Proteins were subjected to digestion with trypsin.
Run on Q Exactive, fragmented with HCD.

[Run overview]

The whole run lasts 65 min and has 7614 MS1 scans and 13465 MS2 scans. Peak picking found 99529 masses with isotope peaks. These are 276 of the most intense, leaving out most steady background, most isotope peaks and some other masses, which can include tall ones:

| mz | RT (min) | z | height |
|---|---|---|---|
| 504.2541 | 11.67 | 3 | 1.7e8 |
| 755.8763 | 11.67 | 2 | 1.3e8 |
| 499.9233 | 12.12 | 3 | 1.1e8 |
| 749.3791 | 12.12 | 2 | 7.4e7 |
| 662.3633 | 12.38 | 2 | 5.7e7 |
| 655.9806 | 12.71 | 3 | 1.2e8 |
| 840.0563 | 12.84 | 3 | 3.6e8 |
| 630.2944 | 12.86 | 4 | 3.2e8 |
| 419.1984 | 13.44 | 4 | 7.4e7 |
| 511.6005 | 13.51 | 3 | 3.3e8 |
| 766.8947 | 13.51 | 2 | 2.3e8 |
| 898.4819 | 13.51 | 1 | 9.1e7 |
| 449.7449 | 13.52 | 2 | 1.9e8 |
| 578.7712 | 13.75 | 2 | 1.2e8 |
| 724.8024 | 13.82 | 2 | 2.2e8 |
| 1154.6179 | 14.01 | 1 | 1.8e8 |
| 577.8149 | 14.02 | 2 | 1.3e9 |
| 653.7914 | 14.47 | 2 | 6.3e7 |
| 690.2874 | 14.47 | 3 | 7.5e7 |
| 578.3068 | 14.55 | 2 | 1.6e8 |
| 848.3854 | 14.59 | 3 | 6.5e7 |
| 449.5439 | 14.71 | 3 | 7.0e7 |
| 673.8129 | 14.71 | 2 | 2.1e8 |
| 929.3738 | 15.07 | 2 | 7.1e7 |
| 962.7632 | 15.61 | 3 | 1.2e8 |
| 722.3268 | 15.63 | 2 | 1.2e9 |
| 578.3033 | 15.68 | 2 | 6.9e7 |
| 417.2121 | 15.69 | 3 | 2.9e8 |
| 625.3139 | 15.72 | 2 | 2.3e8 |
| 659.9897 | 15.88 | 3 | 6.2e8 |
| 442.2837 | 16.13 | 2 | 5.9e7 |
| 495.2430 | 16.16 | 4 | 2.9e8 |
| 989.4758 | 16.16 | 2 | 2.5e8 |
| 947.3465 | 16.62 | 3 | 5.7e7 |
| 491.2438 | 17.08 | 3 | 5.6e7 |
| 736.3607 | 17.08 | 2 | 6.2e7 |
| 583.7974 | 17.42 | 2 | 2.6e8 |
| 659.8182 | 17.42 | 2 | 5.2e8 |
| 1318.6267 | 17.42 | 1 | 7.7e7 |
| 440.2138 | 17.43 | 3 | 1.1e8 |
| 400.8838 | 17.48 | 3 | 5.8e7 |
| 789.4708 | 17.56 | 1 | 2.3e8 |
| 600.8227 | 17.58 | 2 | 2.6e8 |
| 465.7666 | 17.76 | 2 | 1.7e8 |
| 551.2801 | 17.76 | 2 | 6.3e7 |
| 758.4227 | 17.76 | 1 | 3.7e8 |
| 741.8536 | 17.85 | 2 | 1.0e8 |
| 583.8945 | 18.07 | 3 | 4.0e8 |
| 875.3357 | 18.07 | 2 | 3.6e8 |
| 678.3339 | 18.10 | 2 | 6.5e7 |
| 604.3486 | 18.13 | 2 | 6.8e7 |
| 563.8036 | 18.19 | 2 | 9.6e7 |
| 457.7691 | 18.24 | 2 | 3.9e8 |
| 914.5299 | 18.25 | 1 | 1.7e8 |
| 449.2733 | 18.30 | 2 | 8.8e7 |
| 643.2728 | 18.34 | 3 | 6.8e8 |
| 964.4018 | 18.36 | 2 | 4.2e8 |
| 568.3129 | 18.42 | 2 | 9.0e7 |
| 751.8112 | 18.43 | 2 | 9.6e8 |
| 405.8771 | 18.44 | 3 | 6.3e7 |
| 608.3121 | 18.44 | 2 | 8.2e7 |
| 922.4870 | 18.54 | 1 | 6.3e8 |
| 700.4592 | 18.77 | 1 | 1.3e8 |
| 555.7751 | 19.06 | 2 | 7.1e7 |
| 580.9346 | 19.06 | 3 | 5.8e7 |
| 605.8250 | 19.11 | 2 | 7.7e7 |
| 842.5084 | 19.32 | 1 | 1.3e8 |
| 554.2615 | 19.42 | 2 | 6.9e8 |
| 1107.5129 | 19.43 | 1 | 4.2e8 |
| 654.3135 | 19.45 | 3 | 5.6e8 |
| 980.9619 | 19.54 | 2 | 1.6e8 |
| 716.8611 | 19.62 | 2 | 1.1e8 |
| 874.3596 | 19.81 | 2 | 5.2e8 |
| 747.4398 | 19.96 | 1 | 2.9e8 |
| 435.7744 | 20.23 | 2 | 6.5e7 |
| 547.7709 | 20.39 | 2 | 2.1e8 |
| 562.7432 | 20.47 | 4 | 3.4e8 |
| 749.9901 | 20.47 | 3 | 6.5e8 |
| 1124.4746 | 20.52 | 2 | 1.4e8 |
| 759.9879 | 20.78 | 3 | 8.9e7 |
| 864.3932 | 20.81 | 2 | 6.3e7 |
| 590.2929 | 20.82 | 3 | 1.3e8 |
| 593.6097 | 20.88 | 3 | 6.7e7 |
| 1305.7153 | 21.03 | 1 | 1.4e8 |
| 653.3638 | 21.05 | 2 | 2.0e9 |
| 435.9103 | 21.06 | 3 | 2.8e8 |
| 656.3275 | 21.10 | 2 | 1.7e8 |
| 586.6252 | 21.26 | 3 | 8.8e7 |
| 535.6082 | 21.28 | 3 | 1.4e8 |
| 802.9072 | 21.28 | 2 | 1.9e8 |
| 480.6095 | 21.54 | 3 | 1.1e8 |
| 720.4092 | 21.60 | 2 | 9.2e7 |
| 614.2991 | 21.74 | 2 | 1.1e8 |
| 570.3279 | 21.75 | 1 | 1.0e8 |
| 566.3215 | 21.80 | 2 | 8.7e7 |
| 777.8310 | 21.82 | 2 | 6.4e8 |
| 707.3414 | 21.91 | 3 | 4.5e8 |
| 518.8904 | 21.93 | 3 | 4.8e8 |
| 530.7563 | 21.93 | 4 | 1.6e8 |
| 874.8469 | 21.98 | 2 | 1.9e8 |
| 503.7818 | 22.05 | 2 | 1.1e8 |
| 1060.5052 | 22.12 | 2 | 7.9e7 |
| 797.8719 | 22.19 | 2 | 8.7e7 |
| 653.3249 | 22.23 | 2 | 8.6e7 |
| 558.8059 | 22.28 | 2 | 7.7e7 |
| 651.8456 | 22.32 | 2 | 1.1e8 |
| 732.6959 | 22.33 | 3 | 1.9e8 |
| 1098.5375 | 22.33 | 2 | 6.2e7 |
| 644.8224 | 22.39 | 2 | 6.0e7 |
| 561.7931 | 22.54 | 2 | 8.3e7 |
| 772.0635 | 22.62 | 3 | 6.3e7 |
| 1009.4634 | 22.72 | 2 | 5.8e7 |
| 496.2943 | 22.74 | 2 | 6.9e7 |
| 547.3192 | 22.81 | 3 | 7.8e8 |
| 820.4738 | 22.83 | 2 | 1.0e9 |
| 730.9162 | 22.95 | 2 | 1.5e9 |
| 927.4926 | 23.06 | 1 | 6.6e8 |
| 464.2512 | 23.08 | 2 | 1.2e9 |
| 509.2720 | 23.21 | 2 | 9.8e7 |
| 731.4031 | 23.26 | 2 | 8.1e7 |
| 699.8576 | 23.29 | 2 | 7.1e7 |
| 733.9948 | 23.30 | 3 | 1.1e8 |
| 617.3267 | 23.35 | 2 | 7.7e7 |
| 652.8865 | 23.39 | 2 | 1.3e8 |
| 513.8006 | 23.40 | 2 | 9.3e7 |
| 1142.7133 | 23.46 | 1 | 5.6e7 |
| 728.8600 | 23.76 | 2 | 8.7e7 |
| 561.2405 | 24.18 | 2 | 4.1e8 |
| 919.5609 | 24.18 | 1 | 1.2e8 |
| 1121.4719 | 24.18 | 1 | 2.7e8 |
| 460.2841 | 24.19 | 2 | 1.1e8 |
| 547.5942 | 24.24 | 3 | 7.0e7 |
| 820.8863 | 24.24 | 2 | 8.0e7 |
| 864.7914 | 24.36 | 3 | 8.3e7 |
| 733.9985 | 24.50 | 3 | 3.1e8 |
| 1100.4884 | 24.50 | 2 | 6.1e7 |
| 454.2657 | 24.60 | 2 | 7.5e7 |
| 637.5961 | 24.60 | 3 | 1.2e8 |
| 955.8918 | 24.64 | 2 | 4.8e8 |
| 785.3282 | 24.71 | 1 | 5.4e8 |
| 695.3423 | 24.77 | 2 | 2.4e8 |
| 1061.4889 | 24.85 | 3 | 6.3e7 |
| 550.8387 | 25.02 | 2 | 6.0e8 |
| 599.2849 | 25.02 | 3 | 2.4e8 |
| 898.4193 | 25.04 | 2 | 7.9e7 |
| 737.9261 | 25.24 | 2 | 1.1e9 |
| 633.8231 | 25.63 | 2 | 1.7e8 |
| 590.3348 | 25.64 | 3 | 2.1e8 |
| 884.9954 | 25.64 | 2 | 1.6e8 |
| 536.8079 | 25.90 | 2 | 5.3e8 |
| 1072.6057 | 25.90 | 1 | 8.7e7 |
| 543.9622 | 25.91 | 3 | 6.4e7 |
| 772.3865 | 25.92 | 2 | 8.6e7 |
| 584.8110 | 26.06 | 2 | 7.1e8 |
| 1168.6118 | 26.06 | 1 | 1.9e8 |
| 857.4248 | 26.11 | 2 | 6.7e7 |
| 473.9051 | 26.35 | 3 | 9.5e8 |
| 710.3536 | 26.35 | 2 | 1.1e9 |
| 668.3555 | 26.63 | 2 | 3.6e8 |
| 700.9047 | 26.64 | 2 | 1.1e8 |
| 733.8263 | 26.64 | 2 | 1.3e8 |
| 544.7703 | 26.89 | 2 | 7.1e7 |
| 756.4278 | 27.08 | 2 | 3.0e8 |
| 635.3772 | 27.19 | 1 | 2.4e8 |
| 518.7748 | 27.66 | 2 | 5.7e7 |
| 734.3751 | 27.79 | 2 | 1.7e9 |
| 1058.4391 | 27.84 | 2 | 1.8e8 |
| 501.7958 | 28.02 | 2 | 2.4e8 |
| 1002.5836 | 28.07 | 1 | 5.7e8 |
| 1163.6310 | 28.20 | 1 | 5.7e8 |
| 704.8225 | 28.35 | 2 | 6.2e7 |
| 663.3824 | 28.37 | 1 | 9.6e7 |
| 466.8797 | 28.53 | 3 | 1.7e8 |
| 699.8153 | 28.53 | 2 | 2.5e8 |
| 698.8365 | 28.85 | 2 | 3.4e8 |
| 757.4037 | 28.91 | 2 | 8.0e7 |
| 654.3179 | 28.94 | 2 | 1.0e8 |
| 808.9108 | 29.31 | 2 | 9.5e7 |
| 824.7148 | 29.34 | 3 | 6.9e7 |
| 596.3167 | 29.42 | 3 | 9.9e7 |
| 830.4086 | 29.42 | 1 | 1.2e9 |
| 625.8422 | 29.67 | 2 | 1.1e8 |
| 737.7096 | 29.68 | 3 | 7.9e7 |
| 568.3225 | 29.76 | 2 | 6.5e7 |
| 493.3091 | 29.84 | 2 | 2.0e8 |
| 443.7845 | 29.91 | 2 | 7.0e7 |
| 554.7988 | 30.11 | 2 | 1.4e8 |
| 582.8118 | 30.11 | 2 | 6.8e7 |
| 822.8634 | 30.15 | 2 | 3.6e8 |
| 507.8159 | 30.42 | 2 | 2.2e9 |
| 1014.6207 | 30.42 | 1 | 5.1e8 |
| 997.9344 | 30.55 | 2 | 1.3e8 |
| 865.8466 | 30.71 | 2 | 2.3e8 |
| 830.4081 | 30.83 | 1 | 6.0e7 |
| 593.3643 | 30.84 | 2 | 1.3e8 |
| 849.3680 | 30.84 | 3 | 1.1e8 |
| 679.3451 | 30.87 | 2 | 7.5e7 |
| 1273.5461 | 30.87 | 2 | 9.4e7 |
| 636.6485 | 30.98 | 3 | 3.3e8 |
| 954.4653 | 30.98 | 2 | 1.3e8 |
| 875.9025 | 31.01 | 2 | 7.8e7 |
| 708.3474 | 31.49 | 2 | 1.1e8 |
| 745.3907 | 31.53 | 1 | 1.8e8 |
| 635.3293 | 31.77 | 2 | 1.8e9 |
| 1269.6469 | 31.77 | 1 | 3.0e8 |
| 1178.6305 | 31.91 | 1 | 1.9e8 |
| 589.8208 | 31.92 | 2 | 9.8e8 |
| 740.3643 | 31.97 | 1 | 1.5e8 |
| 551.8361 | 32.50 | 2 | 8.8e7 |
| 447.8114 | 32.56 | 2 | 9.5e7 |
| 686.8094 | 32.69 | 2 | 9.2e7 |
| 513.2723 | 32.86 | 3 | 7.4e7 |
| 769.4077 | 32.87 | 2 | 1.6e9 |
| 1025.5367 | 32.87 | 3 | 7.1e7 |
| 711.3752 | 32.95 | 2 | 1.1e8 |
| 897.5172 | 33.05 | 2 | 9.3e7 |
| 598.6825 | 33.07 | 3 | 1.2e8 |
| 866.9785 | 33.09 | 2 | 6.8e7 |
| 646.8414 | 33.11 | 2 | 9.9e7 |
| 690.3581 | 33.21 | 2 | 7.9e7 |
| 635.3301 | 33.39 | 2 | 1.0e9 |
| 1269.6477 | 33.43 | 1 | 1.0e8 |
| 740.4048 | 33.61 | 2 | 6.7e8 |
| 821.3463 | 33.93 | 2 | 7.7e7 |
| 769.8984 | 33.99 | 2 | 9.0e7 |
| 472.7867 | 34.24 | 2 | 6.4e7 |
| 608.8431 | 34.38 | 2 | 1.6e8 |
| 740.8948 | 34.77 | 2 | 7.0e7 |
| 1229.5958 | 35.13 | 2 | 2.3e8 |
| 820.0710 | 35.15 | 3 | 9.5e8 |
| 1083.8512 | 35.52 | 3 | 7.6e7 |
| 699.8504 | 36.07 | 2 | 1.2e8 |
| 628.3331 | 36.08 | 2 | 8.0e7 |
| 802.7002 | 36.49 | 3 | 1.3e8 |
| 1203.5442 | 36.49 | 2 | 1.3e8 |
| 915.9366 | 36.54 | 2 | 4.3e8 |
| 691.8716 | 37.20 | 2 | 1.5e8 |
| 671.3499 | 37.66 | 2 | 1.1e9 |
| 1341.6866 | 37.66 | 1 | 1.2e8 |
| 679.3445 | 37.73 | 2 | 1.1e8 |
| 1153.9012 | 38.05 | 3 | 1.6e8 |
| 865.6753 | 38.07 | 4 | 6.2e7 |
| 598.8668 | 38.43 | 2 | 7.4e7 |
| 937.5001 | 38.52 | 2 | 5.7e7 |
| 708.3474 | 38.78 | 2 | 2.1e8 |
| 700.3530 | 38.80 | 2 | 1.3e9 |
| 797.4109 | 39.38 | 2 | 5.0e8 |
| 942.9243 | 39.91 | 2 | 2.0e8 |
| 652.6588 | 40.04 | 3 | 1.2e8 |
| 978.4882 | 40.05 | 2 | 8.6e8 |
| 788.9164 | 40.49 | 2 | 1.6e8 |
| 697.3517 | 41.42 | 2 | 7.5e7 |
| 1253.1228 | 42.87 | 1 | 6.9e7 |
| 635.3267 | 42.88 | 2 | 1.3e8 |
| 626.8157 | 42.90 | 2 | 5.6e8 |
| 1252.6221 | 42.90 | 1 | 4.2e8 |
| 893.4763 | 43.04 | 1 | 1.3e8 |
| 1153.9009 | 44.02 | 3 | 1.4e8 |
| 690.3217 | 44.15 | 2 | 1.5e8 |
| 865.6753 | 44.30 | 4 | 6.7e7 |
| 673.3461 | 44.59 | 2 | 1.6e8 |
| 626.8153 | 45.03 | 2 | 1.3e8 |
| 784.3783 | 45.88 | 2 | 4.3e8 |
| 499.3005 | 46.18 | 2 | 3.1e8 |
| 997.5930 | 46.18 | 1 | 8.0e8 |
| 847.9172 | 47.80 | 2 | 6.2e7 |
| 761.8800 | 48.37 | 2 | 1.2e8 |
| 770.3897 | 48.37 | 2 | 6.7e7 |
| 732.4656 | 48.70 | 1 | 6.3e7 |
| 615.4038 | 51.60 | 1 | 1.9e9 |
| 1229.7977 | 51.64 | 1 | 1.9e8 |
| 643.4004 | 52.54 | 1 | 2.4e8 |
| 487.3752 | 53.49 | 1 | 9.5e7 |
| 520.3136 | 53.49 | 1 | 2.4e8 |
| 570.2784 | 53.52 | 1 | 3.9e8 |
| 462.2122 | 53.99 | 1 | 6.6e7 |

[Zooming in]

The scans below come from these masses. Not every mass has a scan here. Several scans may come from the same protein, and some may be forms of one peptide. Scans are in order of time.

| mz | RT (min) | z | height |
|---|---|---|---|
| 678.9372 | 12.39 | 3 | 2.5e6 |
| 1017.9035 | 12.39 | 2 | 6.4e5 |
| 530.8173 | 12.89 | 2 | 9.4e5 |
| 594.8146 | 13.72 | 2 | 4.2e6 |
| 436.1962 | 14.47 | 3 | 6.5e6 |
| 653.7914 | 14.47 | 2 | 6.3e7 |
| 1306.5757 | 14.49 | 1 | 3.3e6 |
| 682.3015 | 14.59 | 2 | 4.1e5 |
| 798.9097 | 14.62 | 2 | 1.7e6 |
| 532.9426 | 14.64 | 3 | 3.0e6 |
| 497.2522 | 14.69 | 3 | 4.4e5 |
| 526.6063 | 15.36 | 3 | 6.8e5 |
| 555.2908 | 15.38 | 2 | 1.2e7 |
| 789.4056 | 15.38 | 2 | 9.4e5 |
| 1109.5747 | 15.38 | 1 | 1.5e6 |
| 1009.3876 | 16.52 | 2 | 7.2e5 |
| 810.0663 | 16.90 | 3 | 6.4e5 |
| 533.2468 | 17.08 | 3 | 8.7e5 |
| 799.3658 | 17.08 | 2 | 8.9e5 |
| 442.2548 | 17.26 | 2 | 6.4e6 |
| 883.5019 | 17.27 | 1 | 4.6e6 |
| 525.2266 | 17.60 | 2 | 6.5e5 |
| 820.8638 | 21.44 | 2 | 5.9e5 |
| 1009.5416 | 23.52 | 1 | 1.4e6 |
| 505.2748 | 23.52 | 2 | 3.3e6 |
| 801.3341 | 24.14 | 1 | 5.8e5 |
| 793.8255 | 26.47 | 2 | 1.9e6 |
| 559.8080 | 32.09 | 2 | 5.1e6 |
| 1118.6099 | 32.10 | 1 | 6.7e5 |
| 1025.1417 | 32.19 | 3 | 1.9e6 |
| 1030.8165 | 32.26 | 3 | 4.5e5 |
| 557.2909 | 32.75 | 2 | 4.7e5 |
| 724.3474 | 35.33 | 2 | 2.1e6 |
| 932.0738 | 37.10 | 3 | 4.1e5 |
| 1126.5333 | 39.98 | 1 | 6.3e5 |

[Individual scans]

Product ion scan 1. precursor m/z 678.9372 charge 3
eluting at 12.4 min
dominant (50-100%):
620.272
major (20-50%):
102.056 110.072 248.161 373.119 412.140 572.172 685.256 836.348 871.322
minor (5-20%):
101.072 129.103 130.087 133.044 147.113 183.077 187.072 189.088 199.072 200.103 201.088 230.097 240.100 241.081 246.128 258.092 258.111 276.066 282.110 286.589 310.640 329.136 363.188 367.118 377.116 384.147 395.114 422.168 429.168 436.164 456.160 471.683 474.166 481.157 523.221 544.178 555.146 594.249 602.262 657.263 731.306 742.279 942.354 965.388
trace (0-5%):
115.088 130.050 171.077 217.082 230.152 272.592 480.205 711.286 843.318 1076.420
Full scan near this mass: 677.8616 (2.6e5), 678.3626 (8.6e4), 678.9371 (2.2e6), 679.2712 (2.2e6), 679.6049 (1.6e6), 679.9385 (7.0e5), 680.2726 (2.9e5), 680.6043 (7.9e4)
Assignments: y1 +K at 147.113, y2 +T at 248.161, y3 +D at 363.188, y4 +C[Carbamidomethyl] at 523.221, y5 +P at 620.272, y5^2+ at 310.640, y7 +SE at 836.348, y8 +E at 965.388, b4 at 412.140, b5 +C[Carbamidomethyl] at 572.172, b5^2+ at 286.589, b6 +I at 685.256, b7 +G at 742.279, b8 +E at 871.322, b8^2+ at 436.164, b9 +A at 942.354, b9^2+ at 471.683, y1-H2O at 129.103, y1-NH3 at 130.087, y2-H2O at 230.152, y5-H2O at 602.262, y6-H2O at 731.306, y9-NH3 at 1076.420, a1 at 133.044, a4 at 384.147, a5 at 544.178, a6 at 657.263, int. EA-H2O at 183.077, int. GE at 187.072, int. ES-CO at 189.088, int. ES-H2O at 199.072, int. AQ at 200.103, int. EA at 201.088, int. ES at 217.082, int. PC[Carbamidomethyl]-CO at 230.097, int. QE-H2O at 240.100, int. PC[Carbamidomethyl] at 258.092, int. QE at 258.111, int. C[Carbamidomethyl]D at 276.066, int. PC[Carbamidomethyl]D at 373.119, int. C[Carbamidomethyl]DT at 377.116, int. SEPC[Carbamidomethyl] at 474.166, imm(Q) at 101.072, imm(E) at 102.056, imm(H) at 110.072
Best match: C[Carbamidomethyl]GGHC[Carbamidomethyl]IGEAQESEPC[Carbamidomethyl]DTK, probability 99%

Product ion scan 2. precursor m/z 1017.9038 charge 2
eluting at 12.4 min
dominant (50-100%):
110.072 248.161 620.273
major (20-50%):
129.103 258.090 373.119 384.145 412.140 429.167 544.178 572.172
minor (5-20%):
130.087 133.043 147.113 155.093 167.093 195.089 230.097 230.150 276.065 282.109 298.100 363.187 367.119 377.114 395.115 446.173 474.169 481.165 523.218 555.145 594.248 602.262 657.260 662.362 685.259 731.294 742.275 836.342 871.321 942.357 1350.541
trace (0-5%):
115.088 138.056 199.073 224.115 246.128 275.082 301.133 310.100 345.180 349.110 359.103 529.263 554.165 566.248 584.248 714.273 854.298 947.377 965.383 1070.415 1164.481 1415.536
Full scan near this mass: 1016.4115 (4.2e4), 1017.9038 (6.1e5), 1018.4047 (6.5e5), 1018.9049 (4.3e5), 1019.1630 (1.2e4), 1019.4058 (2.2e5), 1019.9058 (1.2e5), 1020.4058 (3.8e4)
The same neutral mass as scan 1, at another charge and at about the same time. Recurring here: scan 1's b9, y1, y2, y3, y4, y5, y7 and y8.
Assignments: y1 +K at 147.113, y2 +T at 248.161, y3 +D at 363.187, y4 +C[Carbamidomethyl] at 523.218, y5 +P at 620.273, y7 +SE at 836.342, y8 +E at 965.383, y10 +AQ at 1164.481, y12 +GE at 1350.541, b3 +C[Carbamidomethyl]GG at 275.082, b4 +H at 412.140, b5 +C[Carbamidomethyl] at 572.172, b6 +I at 685.259, b7 +G at 742.275, b8 +E at 871.321, b9 +A at 942.357, b10 +Q at 1070.415, b13 +ESE at 1415.536, y1-H2O at 129.103, y1-NH3 at 130.087, y2-H2O at 230.150, y3-H2O at 345.180, y5-H2O at 602.262, y8-H2O at 947.377, b5-H2O at 554.165, a1 at 133.043, a4 at 384.145, a5 at 544.178, a6 at 657.260, int. GH-CO at 167.093, int. GH at 195.089, int. PC[Carbamidomethyl]-CO at 230.097, int. PC[Carbamidomethyl] at 258.090, int. C[Carbamidomethyl]D at 276.065, int. C[Carbamidomethyl]DT-H2O at 359.103, int. PC[Carbamidomethyl]D at 373.119, int. C[Carbamidomethyl]DT at 377.114, int. SEPC[Carbamidomethyl] at 474.169, imm(H) at 110.072
Best match: C[Carbamidomethyl]GGHC[Carbamidomethyl]IGEAQESEPC[Carbamidomethyl]DTK, probability 99%

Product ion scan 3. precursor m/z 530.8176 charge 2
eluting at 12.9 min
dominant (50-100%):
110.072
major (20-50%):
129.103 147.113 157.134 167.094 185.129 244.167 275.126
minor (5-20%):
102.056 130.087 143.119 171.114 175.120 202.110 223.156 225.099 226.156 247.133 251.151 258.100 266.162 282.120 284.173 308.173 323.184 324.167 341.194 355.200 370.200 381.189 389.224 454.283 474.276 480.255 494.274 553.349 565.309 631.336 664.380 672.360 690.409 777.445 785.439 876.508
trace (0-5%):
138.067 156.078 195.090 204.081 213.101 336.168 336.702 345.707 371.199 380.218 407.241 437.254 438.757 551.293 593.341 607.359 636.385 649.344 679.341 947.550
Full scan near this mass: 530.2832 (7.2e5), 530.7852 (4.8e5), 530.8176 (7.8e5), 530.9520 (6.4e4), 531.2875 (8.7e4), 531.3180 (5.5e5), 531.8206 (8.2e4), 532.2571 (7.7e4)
Assignments: y1 +K at 147.113, y2 +H[Carbamidomethyl] at 341.194, y3 +I at 454.283, y4 +V at 553.349, y5 +H at 690.409, y5^2+ at 345.707, y6 +S at 777.445, y6^2+ at 389.224, y7 +V at 876.508, y7^2+ at 438.757, y8 +A at 947.550, y8^2+ at 474.276, b2 +LA at 185.129, b6 at 607.359, y1-H2O at 129.103, y1-NH3 at 130.087, y2-H2O at 323.184, y2-NH3 at 324.167, y3-NH3 at 437.254, y6-H2O^2+ at 380.218, a2 at 157.134, int. AV-CO at 143.119, int. AV at 171.114, int. SH at 225.099, int. IH[Carbamidomethyl] at 308.173, int. VIH[Carbamidomethyl] at 407.241, imm(H) at 110.072
Best match: LAVSHVIH[Carbamidomethyl]K, probability 75%; else something unlisted, probability 25%

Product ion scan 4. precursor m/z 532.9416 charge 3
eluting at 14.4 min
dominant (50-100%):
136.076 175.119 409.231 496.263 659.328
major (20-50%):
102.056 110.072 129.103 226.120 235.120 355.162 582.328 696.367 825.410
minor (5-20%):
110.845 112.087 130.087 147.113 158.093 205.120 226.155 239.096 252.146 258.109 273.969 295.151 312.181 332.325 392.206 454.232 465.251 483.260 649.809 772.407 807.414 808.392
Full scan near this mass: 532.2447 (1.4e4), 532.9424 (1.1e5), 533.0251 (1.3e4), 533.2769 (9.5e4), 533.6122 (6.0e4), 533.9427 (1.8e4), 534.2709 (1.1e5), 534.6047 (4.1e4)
Assignments: y1 +R at 175.119, y2 +H at 312.181, y3 +P at 409.231, y3^2+ at 205.120, y4 +S at 496.263, y5 +Y at 659.328, y6 +L at 772.407, b2 +KP at 226.155, b4 +QE at 483.260, b5 +V at 582.328, b6 +N at 696.367, b7 +E at 825.410, y1-NH3 at 158.093, y2-NH3 at 295.151, y3-NH3 at 392.206, b4-H2O at 465.251, b7-H2O at 807.414, b7-NH3 at 808.392, int. PQ at 226.120, int. PH at 235.120, int. QE at 258.109, int. PQE at 355.162, int. PQEV at 454.232, imm(E) at 102.056, imm(H) at 110.072, imm(R-NH3) at 112.087, imm(Y) at 136.076
Best match: KPQEVNELYSPHR, probability 99%

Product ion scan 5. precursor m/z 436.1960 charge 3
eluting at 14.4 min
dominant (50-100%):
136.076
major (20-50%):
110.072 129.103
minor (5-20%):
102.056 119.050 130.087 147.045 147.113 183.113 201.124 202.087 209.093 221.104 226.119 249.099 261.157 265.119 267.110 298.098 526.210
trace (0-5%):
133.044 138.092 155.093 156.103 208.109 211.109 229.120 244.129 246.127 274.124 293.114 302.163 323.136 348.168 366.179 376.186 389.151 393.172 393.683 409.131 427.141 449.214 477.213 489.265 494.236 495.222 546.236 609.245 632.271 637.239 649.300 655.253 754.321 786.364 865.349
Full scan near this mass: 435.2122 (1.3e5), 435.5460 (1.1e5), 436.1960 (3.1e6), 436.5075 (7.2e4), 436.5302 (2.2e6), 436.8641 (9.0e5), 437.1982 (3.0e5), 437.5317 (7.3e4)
Assignments: y1 +K at 147.113, y2 +N at 261.157, y3 +D at 376.186, y4 +L at 489.265, y5 +C[Carbamidomethyl] at 649.300, y6 +H at 786.364, y6^2+ at 393.683, b2 +YE at 293.114, y1-H2O at 129.103, y1-NH3 at 130.087, y2-NH3 at 244.129, y5-NH3 at 632.271, a2 at 265.119, int. EV-CO at 201.124, int. EV-H2O at 211.109, int. EV at 229.120, int. C[Carbamidomethyl]L-CO at 246.127, int. EH-H2O at 249.099, int. EH at 267.110, int. C[Carbamidomethyl]L at 274.124, int. HC[Carbamidomethyl] at 298.098, int. VEH-H2O at 348.168, int. VEH at 366.179, int. C[Carbamidomethyl]LD at 389.151, int. EHC[Carbamidomethyl]-H2O at 409.131, int. EHC[Carbamidomethyl] at 427.141, int. EVEH at 495.222, int. VEHC[Carbamidomethyl] at 526.210, imm(E) at 102.056, imm(H) at 110.072, imm(C(cam)) at 133.044, imm(Y) at 136.076
Best match: YEVEHC[Carbamidomethyl]LDNK, probability 99%

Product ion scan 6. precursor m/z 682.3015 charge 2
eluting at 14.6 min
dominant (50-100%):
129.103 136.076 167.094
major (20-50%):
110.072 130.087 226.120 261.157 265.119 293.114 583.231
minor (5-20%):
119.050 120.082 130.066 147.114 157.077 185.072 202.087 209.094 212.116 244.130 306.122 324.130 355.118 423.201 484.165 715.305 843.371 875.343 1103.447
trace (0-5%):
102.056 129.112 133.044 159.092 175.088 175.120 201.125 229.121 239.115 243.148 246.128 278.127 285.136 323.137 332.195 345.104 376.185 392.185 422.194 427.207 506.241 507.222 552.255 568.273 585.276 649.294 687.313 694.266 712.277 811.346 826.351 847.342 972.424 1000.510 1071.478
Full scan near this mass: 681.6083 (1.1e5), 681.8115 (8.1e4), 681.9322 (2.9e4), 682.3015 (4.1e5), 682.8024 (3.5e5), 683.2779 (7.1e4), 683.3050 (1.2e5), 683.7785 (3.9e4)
Relative to scan 5, the neutral mass is about 57.02 Da heavier. Shared peaks include scan 5's b2, y1, y2, y3 and y5. Moved by the same mass, divided by the ion's charge: scan 5's y6 to 843.371, y6^2+ to 422.194.
Assignments: y1 +K at 147.114, y2 +N at 261.157, y3 +D at 376.185, y5 +C[Carbamidomethyl]L at 649.294, y6 +H[Carbamidomethyl] at 843.371, y6^2+ at 422.194, y7 +E at 972.424, y8 +V at 1071.478, b2 +YE at 293.114, b3 +V at 392.185, b5 +EH[Carbamidomethyl] at 715.305, b6 +C[Carbamidomethyl] at 875.343, b8 +LD at 1103.447, y1-H2O at 129.103, y1-NH3 at 130.087, y2-H2O at 243.148, y2-NH3 at 244.130, y6-NH3 at 826.351, a2 at 265.119, a5 at 687.313, a6 at 847.342, int. EV-CO at 201.125, int. EV at 229.121, int. EH[Carbamidomethyl]-H2O at 306.122, int. EH[Carbamidomethyl] at 324.130, int. H[Carbamidomethyl]C[Carbamidomethyl] at 355.118, int. VEH[Carbamidomethyl] at 423.201, int. EH[Carbamidomethyl]C[Carbamidomethyl] at 484.165, int. VEH[Carbamidomethyl]C[Carbamidomethyl] at 583.231, imm(E) at 102.056, imm(H) at 110.072, imm(C(cam)) at 133.044, imm(Y) at 136.076
Best match: YEVEH[Carbamidomethyl]C[Carbamidomethyl]LDNK, probability 75%; else something unlisted, probability 25%

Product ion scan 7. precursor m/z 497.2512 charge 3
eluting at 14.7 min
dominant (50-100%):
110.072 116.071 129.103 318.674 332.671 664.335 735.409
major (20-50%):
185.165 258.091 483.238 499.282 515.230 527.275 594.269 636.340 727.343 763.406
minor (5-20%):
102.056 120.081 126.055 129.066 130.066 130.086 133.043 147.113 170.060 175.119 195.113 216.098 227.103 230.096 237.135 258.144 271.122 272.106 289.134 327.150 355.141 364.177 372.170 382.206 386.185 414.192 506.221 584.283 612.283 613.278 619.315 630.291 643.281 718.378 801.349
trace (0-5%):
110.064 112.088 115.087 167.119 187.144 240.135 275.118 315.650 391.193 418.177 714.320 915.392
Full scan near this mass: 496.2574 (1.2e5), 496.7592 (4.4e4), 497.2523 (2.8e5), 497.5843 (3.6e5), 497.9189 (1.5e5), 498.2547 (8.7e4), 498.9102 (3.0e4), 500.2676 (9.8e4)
Assignments: y1 +P at 116.071, y5 at 630.291, y5^2+ at 315.650, y6 +P at 727.343, y6^2+ at 364.177, b3 +RPC[Carbamidomethyl] at 414.192, b4 +L at 527.275, b5 +H at 664.335, b5^2+ at 332.671, b6 +V at 763.406, b6^2+ at 382.206, y2-H2O at 227.103, y4-H2O at 515.230, y5-H2O at 612.283, b2-NH3 at 237.135, a4 at 499.282, a5 at 636.340, a6 at 735.409, int. PP-CO at 167.119, int. PP at 195.113, int. PC[Carbamidomethyl]-CO at 230.096, int. KE-H2O at 240.135, int. PC[Carbamidomethyl] at 258.091, int. KE at 258.144, int. C[Carbamidomethyl]K at 289.134, int. PPC[Carbamidomethyl] at 355.141, int. PC[Carbamidomethyl]K at 386.185, int. C[Carbamidomethyl]KE at 418.177, int. PPC[Carbamidomethyl]K at 483.238, imm(E) at 102.056, imm(H) at 110.072, imm(R-NH3) at 112.088, imm(C(cam)) at 133.043
Best match: RPC[Carbamidomethyl]LHVPPC[Carbamidomethyl]KEP, probability 99%

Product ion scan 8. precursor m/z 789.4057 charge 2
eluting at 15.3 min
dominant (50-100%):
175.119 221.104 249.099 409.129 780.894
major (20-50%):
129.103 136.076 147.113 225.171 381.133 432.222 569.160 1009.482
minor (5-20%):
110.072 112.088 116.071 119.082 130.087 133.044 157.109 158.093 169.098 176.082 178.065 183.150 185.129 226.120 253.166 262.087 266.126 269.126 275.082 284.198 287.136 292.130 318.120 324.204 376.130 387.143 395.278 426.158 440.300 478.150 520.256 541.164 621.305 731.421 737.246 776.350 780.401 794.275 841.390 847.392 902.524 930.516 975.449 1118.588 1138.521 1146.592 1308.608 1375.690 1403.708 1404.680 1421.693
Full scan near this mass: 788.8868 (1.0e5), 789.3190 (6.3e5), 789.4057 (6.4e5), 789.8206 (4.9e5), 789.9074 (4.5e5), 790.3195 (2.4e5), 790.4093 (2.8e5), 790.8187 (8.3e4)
Assignments: y1 +R at 175.119, y4 +GAE at 432.222, y8 at 776.350, y9 +A at 847.392, y10 +Q at 975.449, y11 +Y at 1138.521, y13 +AV at 1308.608, y14 +L at 1421.693, b4 at 440.300, b6 +YQ at 731.421, b9 +AGA at 930.516, b11 +SE at 1146.592, b14 +GAE at 1403.708, y1-H2O at 157.109, y1-NH3 at 158.093, y2-NH3 at 287.136, y14-NH3 at 1404.680, b2-NH3 at 253.166, b3-NH3 at 324.204, a9 at 902.524, a14 at 1375.690, precursor-H2O^2+ at 780.401, precursor-NH3^2+ at 780.894, int. LAV at 284.198, imm(R-NH3) at 112.088, imm(Y) at 136.076
Best match: RLAVYQAGASEGAER, probability 99%

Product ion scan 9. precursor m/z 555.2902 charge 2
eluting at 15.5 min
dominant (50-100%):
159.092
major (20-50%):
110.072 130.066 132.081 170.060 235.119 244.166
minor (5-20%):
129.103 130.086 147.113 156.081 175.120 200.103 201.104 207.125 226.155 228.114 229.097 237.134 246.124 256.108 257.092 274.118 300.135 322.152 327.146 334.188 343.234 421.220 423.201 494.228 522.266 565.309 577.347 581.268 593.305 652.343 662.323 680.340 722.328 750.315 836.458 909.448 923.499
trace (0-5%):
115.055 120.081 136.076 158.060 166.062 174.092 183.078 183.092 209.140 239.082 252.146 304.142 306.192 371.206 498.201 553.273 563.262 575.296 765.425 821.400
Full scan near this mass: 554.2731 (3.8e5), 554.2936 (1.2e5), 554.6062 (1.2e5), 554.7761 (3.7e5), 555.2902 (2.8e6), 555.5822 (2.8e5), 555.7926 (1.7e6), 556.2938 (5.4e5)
Assignments: y1 +K at 147.113, y2 +P at 244.166, y3 +V at 343.234, y5 +PH at 577.347, y7 +TS at 765.425, y8 +A at 836.458, y9 +S at 923.499, b2 +WS at 274.118, y1-H2O at 129.103, y1-NH3 at 130.086, y2-H2O at 226.155, b2-H2O at 256.108, b3-H2O at 327.146, a2 at 246.124, int. SPH-H2O at 304.142, int. SPH at 322.152, int. PHV at 334.188, int. SPHV at 421.220, int. TSPH at 423.201, imm(H) at 110.072, imm(W) at 159.092
Best match: WSATSPHVPK, probability 99%

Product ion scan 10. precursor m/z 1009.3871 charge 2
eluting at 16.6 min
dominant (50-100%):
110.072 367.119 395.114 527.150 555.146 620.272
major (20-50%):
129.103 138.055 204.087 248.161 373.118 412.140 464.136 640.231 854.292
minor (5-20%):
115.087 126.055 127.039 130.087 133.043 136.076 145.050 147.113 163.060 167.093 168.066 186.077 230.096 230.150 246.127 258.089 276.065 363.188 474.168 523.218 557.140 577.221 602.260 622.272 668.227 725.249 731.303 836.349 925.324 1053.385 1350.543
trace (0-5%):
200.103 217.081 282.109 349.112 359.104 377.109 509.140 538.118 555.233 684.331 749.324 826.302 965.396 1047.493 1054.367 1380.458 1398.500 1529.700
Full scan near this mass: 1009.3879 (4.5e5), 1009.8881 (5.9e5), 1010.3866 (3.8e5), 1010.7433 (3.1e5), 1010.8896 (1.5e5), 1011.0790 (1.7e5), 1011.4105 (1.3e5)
Against scan 1, the neutral mass is about 17.03 Da lighter. The peaks in common include that scan's y1, y2, y3, y4, y5, y7 and y8. Shifted by that mass: that scan's b4 to 395.114, b5 to 555.146, b6 to 668.227, b7 to 725.249, b8 to 854.292.
Assignments: y1 +K at 147.113, y2 +T at 248.161, y3 +D at 363.188, y4 +C[Carbamidomethyl] at 523.218, y5 +P at 620.272, y6 +E at 749.324, y7 +S at 836.349, y8 +E at 965.396, y12 at 1350.543, b4 at 395.114, b5 +C[Carbamidomethyl] at 555.146, b6 +I at 668.227, b7 +G at 725.249, b8 +E at 854.292, b9 +A at 925.324, b10 +Q at 1053.385, b13 +ESE at 1398.500, y1-H2O at 129.103, y1-NH3 at 130.087, y2-H2O at 230.150, y5-H2O at 602.260, y6-H2O at 731.303, a4 at 367.119, a5 at 527.150, a6 at 640.231, a8 at 826.302, int. AQ at 200.103, int. ES at 217.081, int. PC[Carbamidomethyl]-CO at 230.096, int. PC[Carbamidomethyl] at 258.089, int. C[Carbamidomethyl]D at 276.065, int. PC[Carbamidomethyl]D at 373.118, int. GGHC[Carbamidomethyl] at 412.140, int. SEPC[Carbamidomethyl] at 474.168, imm(H) at 110.072, imm(C(cam)) at 133.043
Best match: C[Pyro-carbamidomethyl]GGHC[Carbamidomethyl]IGEAQESEPC[Carbamidomethyl]DTK, probability 70%; else something unlisted, probability 30%

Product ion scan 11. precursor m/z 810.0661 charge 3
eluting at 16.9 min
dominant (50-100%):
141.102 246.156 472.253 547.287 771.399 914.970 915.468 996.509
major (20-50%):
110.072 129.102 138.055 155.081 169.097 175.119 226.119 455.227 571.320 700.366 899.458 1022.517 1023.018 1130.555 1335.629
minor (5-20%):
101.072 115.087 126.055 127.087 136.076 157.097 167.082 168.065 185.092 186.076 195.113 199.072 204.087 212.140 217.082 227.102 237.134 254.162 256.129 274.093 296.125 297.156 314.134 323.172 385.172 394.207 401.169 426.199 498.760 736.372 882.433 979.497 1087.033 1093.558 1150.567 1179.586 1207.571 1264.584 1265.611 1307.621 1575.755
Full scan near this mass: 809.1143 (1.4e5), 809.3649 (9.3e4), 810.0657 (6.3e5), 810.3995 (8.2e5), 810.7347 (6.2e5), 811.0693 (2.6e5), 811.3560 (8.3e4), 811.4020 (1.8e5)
Assignments: y1 +R at 175.119, y2 +A at 246.156, y4 +PE at 472.253, y5 +V at 571.320, y6 +E at 700.366, y7 +A at 771.399, y8 +Q at 899.458, y9 +P at 996.509, y9^2+ at 498.760, y10 +P at 1093.558, y10^2+ at 547.287, y17^2+ at 914.970, y19^2+ +SQ at 1022.517, y20^2+ +E at 1087.033, y21^2+ +S at 1130.555, b2 +AP at 169.097, b3 +S at 256.129, b4 +E at 385.172, b11 at 1207.571, b13 +AG at 1335.629, y4-NH3 at 455.227, y8-NH3 at 882.433, a2 at 141.102, int. GP-CO at 127.087, int. GP at 155.081, int. PS-CO at 157.097, int. PS-H2O at 167.082, int. PS at 185.092, int. PP at 195.113, int. SE-H2O at 199.072, int. SE at 217.082, int. QP at 226.119, int. PE at 227.102, int. PR at 254.162, int. PSE-H2O at 296.125, int. PQA at 297.156, int. PSE at 314.134, int. PPQ at 323.172, int. PPQA at 394.207, int. PSES at 401.169, int. PQEA at 426.199, imm(Q) at 101.072, y17^2+ 13C at 915.468, y19^2+ 13C at 1023.018
Best match: APSESQPRPQEAGPPQAEVPEAR, probability 99%

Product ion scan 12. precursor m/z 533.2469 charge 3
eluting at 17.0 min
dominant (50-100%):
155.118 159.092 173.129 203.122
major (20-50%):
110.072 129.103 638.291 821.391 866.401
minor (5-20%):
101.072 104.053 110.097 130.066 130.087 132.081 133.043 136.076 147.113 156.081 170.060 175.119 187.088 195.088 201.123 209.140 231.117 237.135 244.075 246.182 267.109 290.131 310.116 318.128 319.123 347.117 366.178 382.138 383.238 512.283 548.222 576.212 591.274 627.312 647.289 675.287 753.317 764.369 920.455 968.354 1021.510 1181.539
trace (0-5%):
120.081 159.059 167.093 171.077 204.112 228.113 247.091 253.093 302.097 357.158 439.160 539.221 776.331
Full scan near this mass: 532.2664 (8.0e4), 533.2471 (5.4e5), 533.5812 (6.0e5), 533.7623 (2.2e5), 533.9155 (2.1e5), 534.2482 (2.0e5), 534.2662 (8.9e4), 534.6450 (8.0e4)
Assignments: y1 +K at 147.113, y2 +V at 246.182, y3 +H at 383.238, y4 +E at 512.283, y5 +D at 627.312, y6 +H at 764.369, y7 +G at 821.391, y8 +V at 920.455, y9 +T at 1021.510, y10 +C[Carbamidomethyl] at 1181.539, y10^2+ at 591.274, b2 +VM at 231.117, y1-H2O at 129.103, y1-NH3 at 130.087, a2 at 203.122, int. GHD at 310.116, int. EHV at 366.178, int. HDE at 382.138, int. GHDE at 439.160, imm(M) at 104.053, imm(H) at 110.072, imm(C(cam)) at 133.043, imm(W) at 159.092
Best match: VMWC[Carbamidomethyl]TVGHDEHVK, probability 99%

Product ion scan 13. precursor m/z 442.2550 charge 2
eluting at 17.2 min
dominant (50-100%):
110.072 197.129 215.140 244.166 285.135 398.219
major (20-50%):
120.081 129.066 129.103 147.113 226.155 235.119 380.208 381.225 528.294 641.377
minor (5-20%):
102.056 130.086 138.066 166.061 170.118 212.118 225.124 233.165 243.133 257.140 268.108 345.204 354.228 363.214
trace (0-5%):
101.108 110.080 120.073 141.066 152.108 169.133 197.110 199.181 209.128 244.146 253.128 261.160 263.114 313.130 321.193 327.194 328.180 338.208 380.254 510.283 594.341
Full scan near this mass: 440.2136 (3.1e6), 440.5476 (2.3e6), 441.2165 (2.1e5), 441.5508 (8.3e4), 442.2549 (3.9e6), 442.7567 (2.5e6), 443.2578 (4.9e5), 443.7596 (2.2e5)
Assignments: y1 +K at 147.113, y2 +P at 244.166, y3 +H at 381.225, y4 +F at 528.294, y5 +L at 641.377, y5^2+ at 321.193, b2 +EI at 243.133, y1-H2O at 129.103, y1-NH3 at 130.086, y2-H2O at 226.155, y3-H2O at 363.214, y4-H2O at 510.283, b2-H2O at 225.124, b3-H2O at 338.208, a1 at 102.056, a2 at 215.140, int. LF-CO at 233.165, int. HP at 235.119, int. FH-CO at 257.140, int. LF at 261.160, int. FH at 285.135, int. LFH at 398.219, imm(K) at 101.108, imm(H) at 110.072, imm(F) at 120.081
Best match: EILFHPK, probability 99%

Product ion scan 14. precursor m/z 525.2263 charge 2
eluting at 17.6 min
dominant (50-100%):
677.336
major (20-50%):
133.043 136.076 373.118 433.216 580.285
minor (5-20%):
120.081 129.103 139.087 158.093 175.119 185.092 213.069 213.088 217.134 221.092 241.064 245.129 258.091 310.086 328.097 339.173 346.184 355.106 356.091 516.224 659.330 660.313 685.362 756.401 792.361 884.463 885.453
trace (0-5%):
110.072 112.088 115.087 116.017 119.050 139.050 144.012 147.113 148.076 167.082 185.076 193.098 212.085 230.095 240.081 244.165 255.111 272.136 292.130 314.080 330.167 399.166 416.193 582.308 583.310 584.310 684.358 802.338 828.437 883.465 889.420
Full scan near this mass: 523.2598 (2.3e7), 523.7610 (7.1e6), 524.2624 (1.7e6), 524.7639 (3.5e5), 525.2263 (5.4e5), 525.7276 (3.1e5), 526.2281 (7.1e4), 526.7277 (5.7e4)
Assignments: y1 +R at 175.119, y3 +GN at 346.184, y4 +S at 433.216, y5 +F at 580.285, y6 +P at 677.336, y6^2+ at 339.173, y7 +D at 792.361, y8 +P at 889.420, b2 +C[Carbamidomethyl]P at 258.091, b3 +D at 373.118, y1-NH3 at 158.093, y2-NH3 at 272.136, y4-NH3 at 416.193, y6-H2O at 659.330, y6-NH3 at 660.313, y6-H2O^2+ at 330.167, b2-H2O at 240.081, b3-H2O at 355.106, a1 at 133.043, a2 at 230.095, precursor-H2O^2+ at 516.224, int. PD-CO at 185.092, int. PD at 213.088, int. PF-CO at 217.134, int. PF at 245.129, int. FSG at 292.130, imm(R-NH3) at 112.088, imm(F) at 120.081
Best match: C[Carbamidomethyl]PDPFSGNR, probability 99%

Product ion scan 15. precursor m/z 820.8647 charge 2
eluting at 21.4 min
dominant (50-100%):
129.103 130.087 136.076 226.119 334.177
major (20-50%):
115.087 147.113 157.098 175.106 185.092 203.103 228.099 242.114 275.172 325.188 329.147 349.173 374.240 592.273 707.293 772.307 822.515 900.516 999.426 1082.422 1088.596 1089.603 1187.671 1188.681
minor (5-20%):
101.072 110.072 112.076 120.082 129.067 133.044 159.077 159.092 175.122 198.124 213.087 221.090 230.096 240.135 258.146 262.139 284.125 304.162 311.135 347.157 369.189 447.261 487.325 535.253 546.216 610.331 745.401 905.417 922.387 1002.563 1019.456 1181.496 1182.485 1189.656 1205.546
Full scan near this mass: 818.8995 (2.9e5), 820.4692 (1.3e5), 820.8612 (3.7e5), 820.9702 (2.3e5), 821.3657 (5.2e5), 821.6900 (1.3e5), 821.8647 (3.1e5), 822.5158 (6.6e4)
Assignments: y1 +K at 147.113, y2 +D at 262.139, y3 +S at 349.173, y4 +W at 535.253, y5 +G at 592.273, y8 +SQD at 922.387, y9 +C[Carbamidomethyl] at 1082.422, y10 +V at 1181.496, b2 +TT at 203.103, b4 +GS at 347.157, y1-H2O at 129.103, y1-NH3 at 130.087, b2-H2O at 185.092, b3-H2O at 242.114, b4-H2O at 329.147, a2 at 175.106, int. GSI-H2O at 240.135, int. GSI at 258.146, imm(Q) at 101.072, imm(C(cam)) at 133.044, imm(W) at 159.092
Best match: TTGSIVC[Carbamidomethyl]SQDGWSDK, probability 99%

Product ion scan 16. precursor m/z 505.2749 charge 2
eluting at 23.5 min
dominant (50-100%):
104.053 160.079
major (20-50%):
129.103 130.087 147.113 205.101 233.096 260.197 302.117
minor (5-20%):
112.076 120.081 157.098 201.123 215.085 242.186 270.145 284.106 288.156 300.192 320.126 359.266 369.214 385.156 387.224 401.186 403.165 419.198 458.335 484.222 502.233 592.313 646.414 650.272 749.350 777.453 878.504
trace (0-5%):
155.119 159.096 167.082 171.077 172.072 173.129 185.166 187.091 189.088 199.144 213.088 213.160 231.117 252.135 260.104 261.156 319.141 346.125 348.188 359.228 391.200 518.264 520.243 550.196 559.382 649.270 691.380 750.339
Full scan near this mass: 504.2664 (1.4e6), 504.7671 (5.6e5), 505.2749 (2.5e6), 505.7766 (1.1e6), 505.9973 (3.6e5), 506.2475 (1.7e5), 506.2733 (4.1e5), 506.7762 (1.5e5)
Assignments: y1 +K at 147.113, y2 +L at 260.197, y3 +V at 359.266, y4 +V at 458.335, y5 +T at 559.382, y6 +S at 646.414, y7 +M at 777.453, y8 +T at 878.504, b2 +MT at 233.096, y1-H2O at 129.103, y1-NH3 at 130.087, y2-H2O at 242.186, b2-H2O at 215.085, b3-H2O at 346.125, a2 at 205.101, int. STV-H2O at 270.145, int. STV at 288.156, int. TVV at 300.192, int. TMS-H2O at 302.117, int. TMS at 320.126, int. STVV at 387.224, int. MSTV at 419.198, imm(M) at 104.053
Best match: MTMSTVVLK, probability 99%

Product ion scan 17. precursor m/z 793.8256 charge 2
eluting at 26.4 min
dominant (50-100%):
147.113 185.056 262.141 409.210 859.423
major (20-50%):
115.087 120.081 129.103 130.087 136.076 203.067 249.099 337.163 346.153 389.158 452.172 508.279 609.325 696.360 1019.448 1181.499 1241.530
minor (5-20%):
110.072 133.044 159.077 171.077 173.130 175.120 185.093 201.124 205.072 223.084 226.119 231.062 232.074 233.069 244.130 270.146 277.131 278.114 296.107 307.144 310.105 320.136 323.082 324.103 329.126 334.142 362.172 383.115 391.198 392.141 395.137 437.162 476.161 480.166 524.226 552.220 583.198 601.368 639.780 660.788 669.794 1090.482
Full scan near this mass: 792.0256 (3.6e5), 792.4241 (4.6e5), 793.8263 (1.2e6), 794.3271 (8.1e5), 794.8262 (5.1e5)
Assignments: y1 +K at 147.113, y2 +D at 262.141, y3 +F at 409.210, y4 +V at 508.279, y5 +T at 609.325, y6 +S at 696.360, y7 +Y at 859.423, y8 +C[Carbamidomethyl] at 1019.448, y9 +A at 1090.482, b2 +DD at 231.062, y1-H2O at 129.103, y1-NH3 at 130.087, y2-H2O at 244.130, y3-H2O at 391.198, y11-H2O^2+ at 669.794, a2 at 203.067, int. TV-CO at 173.130, int. TV at 201.124, int. AC[Carbamidomethyl] at 232.074, int. C[Carbamidomethyl]Y-CO at 296.107, int. C[Carbamidomethyl]Y at 324.103, int. VFD at 362.172, int. AC[Carbamidomethyl]Y at 395.137, imm(H) at 110.072, imm(F) at 120.081, imm(C(cam)) at 133.044, imm(Y) at 136.076
Best match: DDQ[Deamidated]HAC[Carbamidomethyl]YSTVFDK, probability 85%; else something unlisted, probability 15%

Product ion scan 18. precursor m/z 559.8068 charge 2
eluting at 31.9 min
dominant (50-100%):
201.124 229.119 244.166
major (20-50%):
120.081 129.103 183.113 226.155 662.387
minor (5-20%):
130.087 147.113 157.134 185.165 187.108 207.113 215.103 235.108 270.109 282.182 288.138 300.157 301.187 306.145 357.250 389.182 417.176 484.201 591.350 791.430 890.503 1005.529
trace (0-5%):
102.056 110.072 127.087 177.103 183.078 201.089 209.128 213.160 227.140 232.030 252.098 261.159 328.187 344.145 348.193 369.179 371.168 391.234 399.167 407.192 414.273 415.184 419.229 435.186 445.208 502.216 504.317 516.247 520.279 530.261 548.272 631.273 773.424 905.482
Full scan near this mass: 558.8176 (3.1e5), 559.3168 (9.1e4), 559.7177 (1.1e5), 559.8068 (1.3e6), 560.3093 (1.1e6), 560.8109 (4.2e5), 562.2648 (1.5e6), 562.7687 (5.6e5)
Assignments: y1 +K at 147.113, y2 +P at 244.166, y3 +L at 357.250, y4 +F at 504.317, y5 +S at 591.350, y6 +A at 662.387, y7 +E at 791.430, y8 +V at 890.503, y9 +D at 1005.529, b2 +LD at 229.119, b3 +V at 328.187, y1-H2O at 129.103, y1-NH3 at 130.087, y2-H2O at 226.155, y2-NH3 at 227.140, y7-H2O at 773.424, a2 at 201.124, int. EA-H2O at 183.078, int. DV-CO at 187.108, int. EA at 201.089, int. SF-CO at 207.113, int. DV at 215.103, int. SF at 235.108, int. FL at 261.159, int. VEA at 300.157, int. ASF at 306.145, int. DVE at 344.145, int. SFL at 348.193, int. DVEA at 415.184, int. ASFL at 419.229, int. EASF at 435.186, imm(E) at 102.056, imm(F) at 120.081
Best match: LDVEASFLPK, probability 99%

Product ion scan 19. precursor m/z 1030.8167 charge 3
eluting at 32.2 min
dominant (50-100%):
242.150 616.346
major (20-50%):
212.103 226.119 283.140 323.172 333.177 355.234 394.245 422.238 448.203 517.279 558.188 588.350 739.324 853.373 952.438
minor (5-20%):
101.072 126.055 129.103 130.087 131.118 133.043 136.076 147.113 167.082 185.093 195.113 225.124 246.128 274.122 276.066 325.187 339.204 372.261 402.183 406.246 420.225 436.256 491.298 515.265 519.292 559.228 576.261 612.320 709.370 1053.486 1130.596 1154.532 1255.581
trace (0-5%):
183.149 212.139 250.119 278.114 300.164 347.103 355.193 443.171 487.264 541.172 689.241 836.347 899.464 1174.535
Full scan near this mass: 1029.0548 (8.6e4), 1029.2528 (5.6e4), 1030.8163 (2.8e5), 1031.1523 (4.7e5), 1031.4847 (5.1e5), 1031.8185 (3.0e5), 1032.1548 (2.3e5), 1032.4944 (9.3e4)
Assignments: y1 +K at 147.113, y3 +GE at 333.177, y4 +D at 448.203, y5 +Q at 576.261, y6 +Y at 739.324, y7 +N at 853.373, y8 +V at 952.438, y9 +T at 1053.486, y10 +T at 1154.532, y11 +T at 1255.581, b2 +IQ at 242.150, b3 +L at 355.234, b4 +C[Carbamidomethyl] at 515.265, b5 +P at 612.320, b6 +P at 709.370, b10 at 1130.596, y1-H2O at 129.103, y1-NH3 at 130.087, y7-NH3 at 836.347, b2-NH3 at 225.124, int. PP at 195.113, int. PN at 212.103, int. PQ at 226.119, int. LC[Carbamidomethyl]-CO at 246.128, int. NY-CO at 250.119, int. LC[Carbamidomethyl] at 274.122, int. C[Carbamidomethyl]D at 276.066, int. NY at 278.114, int. PNA at 283.140, int. PPQ at 323.172, int. PQV at 325.187, int. AC[Carbamidomethyl]D at 347.103, int. QLC[Carbamidomethyl] at 402.183, int. PPPQ at 420.225, int. PPQV at 422.238, int. PNAC[Carbamidomethyl] at 443.171, int. PPPPQ at 517.279, int. PPPQV at 519.292, int. PPPPQV at 616.346, imm(Q) at 101.072, imm(C(cam)) at 133.043, imm(Y) at 136.076
Best match: IQLC[Carbamidomethyl]PPPPQVPNAC[Carbamidomethyl]DM[Oxidation]TTTVNYQDGEK via the M+1 peak, probability 75%; else IQLC[Carbamidomethyl]PPPPQVP[Oxidation]NAC[Carbamidomethyl]DMTTTVNYQDGEK via the M+1 peak, probability 10%; else something unlisted, probability 15%

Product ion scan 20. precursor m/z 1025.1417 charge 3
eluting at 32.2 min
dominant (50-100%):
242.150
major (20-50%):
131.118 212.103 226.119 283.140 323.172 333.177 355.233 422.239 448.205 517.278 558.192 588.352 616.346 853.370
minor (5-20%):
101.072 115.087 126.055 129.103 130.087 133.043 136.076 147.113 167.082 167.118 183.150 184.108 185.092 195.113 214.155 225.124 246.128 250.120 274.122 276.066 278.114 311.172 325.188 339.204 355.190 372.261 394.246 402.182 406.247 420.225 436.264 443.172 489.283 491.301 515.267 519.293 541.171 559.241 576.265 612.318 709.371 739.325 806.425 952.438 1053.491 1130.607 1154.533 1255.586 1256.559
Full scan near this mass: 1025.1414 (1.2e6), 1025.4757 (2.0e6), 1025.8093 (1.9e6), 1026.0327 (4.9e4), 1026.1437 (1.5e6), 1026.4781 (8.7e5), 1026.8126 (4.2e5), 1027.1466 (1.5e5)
Assignments: y1 +K at 147.113, y3 +GE at 333.177, y4 +D at 448.205, y5 +Q at 576.265, y6 +Y at 739.325, y7 +N at 853.370, y8 +V at 952.438, y9 +T at 1053.491, y10 +T at 1154.533, y11 +T at 1255.586, b2 +IQ at 242.150, b3 +L at 355.233, b4 +C[Carbamidomethyl] at 515.267, b5 +P at 612.318, b6 +P at 709.371, b7 +P at 806.425, b10 +PQV at 1130.607, y1-H2O at 129.103, y1-NH3 at 130.087, y5-NH3 at 559.241, b2-NH3 at 225.124, a2 at 214.155, int. PP-CO at 167.118, int. PN-CO at 184.108, int. PP at 195.113, int. PN at 212.103, int. PQ at 226.119, int. LC[Carbamidomethyl]-CO at 246.128, int. NY-CO at 250.120, int. LC[Carbamidomethyl] at 274.122, int. C[Carbamidomethyl]D at 276.066, int. NY at 278.114, int. PNA at 283.140, int. VPN at 311.172, int. PPQ at 323.172, int. PQV at 325.188, int. QLC[Carbamidomethyl] at 402.182, int. PPPQ at 420.225, int. PPQV at 422.239, int. PNAC[Carbamidomethyl] at 443.172, int. PPPPQ at 517.278, int. PPPQV at 519.293, int. PPPPQV at 616.346, imm(Q) at 101.072, imm(C(cam)) at 133.043, imm(Y) at 136.076
Best match: IQLC[Carbamidomethyl]PPPPQVPNAC[Carbamidomethyl]DMTTTVNYQDGEK, probability 99%

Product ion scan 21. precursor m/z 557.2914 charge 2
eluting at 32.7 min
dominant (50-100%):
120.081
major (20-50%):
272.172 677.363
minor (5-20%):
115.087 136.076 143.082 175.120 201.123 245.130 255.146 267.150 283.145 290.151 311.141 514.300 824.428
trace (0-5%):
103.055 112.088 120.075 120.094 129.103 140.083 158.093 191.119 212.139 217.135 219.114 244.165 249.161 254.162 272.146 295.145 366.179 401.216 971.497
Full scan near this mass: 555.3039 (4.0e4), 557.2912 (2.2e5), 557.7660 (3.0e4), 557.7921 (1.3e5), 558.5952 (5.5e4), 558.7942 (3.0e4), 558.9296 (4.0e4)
Assignments: y1 +R at 175.120, y2 +P at 272.172, y3 +E at 401.216, y4 +L at 514.300, y5 +Y at 677.363, y6 +F at 824.428, y7 +F at 971.497, b2 +AA at 143.082, b3 +F at 290.151, y1-NH3 at 158.093, y2-H2O at 254.162, y2-NH3 at 255.146, a2 at 115.087, int. AF-CO at 191.119, int. AF at 219.114, int. FF-CO at 267.150, int. FY-CO at 283.145, int. FF at 295.145, int. FY at 311.141, int. AFF at 366.179, imm(R-NH3) at 112.088, imm(F) at 120.081, imm(Y) at 136.076
Best match: AAFFYLEPR, probability 99%

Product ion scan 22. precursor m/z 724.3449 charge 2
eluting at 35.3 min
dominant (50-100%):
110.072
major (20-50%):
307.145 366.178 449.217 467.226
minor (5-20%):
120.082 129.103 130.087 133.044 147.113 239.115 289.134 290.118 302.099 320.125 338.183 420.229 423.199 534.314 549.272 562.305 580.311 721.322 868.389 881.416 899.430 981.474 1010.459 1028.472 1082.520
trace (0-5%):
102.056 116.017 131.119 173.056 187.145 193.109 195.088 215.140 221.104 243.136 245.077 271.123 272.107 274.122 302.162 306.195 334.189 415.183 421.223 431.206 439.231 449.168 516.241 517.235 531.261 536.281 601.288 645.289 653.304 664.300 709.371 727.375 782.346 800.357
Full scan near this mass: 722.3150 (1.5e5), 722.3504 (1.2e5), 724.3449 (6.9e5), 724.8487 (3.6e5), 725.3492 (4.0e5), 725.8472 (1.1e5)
Assignments: y1 +K at 147.113, y3 +C[Carbamidomethyl]L at 420.229, y4 +E at 549.272, y5 +D at 664.300, b8 at 899.430, b9 +E at 1028.472, y1-H2O at 129.103, y1-NH3 at 130.087, y4-H2O at 531.261, b8-H2O at 881.416, b9-H2O at 1010.459, imm(E) at 102.056, imm(C(cam)) at 133.044
Best match: QGQDLNKDEC[Carbamidomethyl]LK, probability 80%; else QGQDLNKDELC[Carbamidomethyl]K, probability 10%

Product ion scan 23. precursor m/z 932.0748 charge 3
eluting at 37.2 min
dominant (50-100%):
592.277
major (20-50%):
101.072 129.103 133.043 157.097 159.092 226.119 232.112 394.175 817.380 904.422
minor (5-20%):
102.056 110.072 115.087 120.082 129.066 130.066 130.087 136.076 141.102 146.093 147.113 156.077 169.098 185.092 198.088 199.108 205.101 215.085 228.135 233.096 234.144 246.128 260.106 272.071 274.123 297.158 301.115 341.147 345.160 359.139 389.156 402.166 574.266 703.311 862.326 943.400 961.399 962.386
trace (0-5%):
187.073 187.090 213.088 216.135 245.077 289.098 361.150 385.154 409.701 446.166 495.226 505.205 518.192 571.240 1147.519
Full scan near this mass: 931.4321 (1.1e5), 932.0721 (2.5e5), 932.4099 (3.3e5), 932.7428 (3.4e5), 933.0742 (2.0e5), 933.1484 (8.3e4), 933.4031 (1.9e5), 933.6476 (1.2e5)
Assignments: y1 +K at 147.113, y2 +S at 234.144, y3 +C[Carbamidomethyl] at 394.175, y4 +T at 495.226, y5 +P at 592.277, y7 +PQ at 817.380, y8 +S at 904.422, y10 +GW at 1147.519, y10^2+ at 574.266, b2 +TM at 233.096, b4 +AG at 361.150, b8 at 862.326, b9 +V at 961.399, y1-H2O at 129.103, y1-NH3 at 130.087, y2-H2O at 216.135, y6-NH3 at 703.311, b2-H2O at 215.085, b9-H2O at 943.400, a2 at 205.101, int. AG at 129.066, int. SP-CO at 157.097, int. SP at 185.092, int. AD at 187.073, int. PT at 199.108, int. PQ at 226.119, int. VQ at 228.135, int. DE at 245.077, int. C[Carbamidomethyl]L-CO at 246.128, int. MAG at 260.106, int. C[Carbamidomethyl]L at 274.123, int. QC[Carbamidomethyl] at 289.098, int. GQD at 301.115, int. C[Carbamidomethyl]LA at 345.160, int. DGW at 359.139, int. DGWS at 446.166, imm(Q) at 101.072, imm(E) at 102.056, imm(C(cam)) at 133.043, imm(W) at 159.092
Best match: TMAGQDEEVVQC[Carbamidomethyl]LADGWSPQPTC[Carbamidomethyl]SK, probability 99%

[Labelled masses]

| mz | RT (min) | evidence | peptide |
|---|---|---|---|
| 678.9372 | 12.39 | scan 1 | C[Carbamidomethyl]GGHC[Carbamidomethyl]IGEAQESEPC[Carbamidomethyl]DTK |
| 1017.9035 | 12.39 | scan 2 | C[Carbamidomethyl]GGHC[Carbamidomethyl]IGEAQESEPC[Carbamidomethyl]DTK |
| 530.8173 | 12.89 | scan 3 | LAVSHVIH[Carbamidomethyl]K (uncertain) |
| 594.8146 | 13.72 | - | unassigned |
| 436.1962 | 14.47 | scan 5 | YEVEHC[Carbamidomethyl]LDNK |
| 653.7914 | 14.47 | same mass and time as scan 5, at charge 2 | YEVEHC[Carbamidomethyl]LDNK |
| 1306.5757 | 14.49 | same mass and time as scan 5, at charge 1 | YEVEHC[Carbamidomethyl]LDNK |
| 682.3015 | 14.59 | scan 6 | YEVEH[Carbamidomethyl]C[Carbamidomethyl]LDNK (uncertain) |
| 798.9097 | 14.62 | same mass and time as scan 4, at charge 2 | KPQEVNELYSPHR |
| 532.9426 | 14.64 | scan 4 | KPQEVNELYSPHR |
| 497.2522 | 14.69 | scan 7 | RPC[Carbamidomethyl]LHVPPC[Carbamidomethyl]KEP |
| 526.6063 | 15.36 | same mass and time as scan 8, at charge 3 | RLAVYQAGASEGAER |
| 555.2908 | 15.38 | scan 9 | WSATSPHVPK |
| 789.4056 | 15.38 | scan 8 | RLAVYQAGASEGAER |
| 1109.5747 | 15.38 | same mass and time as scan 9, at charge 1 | WSATSPHVPK |
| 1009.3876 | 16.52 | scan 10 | C[Pyro-carbamidomethyl]GGHC[Carbamidomethyl]IGEAQESEPC[Carbamidomethyl]DTK (uncertain) |
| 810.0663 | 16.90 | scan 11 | APSESQPRPQEAGPPQAEVPEAR |
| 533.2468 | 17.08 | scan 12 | VMWC[Carbamidomethyl]TVGHDEHVK |
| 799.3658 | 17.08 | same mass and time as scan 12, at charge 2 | VMWC[Carbamidomethyl]TVGHDEHVK |
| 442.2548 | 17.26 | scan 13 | EILFHPK |
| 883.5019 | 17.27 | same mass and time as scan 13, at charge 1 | EILFHPK |
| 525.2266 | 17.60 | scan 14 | C[Carbamidomethyl]PDPFSGNR |
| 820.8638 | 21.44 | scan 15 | TTGSIVC[Carbamidomethyl]SQDGWSDK |
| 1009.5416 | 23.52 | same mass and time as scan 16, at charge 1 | MTMSTVVLK |
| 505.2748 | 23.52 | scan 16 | MTMSTVVLK |
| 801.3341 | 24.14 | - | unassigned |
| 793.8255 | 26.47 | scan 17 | DDQ[Deamidated]HAC[Carbamidomethyl]YSTVFDK |
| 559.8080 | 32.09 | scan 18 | LDVEASFLPK |
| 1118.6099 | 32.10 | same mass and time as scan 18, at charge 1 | LDVEASFLPK |
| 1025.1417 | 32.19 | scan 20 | IQLC[Carbamidomethyl]PPPPQVPNAC[Carbamidomethyl]DMTTTVNYQDGEK |
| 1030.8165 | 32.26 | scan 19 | IQLC[Carbamidomethyl]PPPPQVPNAC[Carbamidomethyl]DM[Oxidation]TTTVNYQDGEK via the M+1 peak (site uncertain) |
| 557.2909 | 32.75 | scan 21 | AAFFYLEPR |
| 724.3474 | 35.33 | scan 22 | QGQDLNKDEC[Carbamidomethyl]LK (uncertain) |
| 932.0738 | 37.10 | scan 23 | TMAGQDEEVVQC[Carbamidomethyl]LADGWSPQPTC[Carbamidomethyl]SK |
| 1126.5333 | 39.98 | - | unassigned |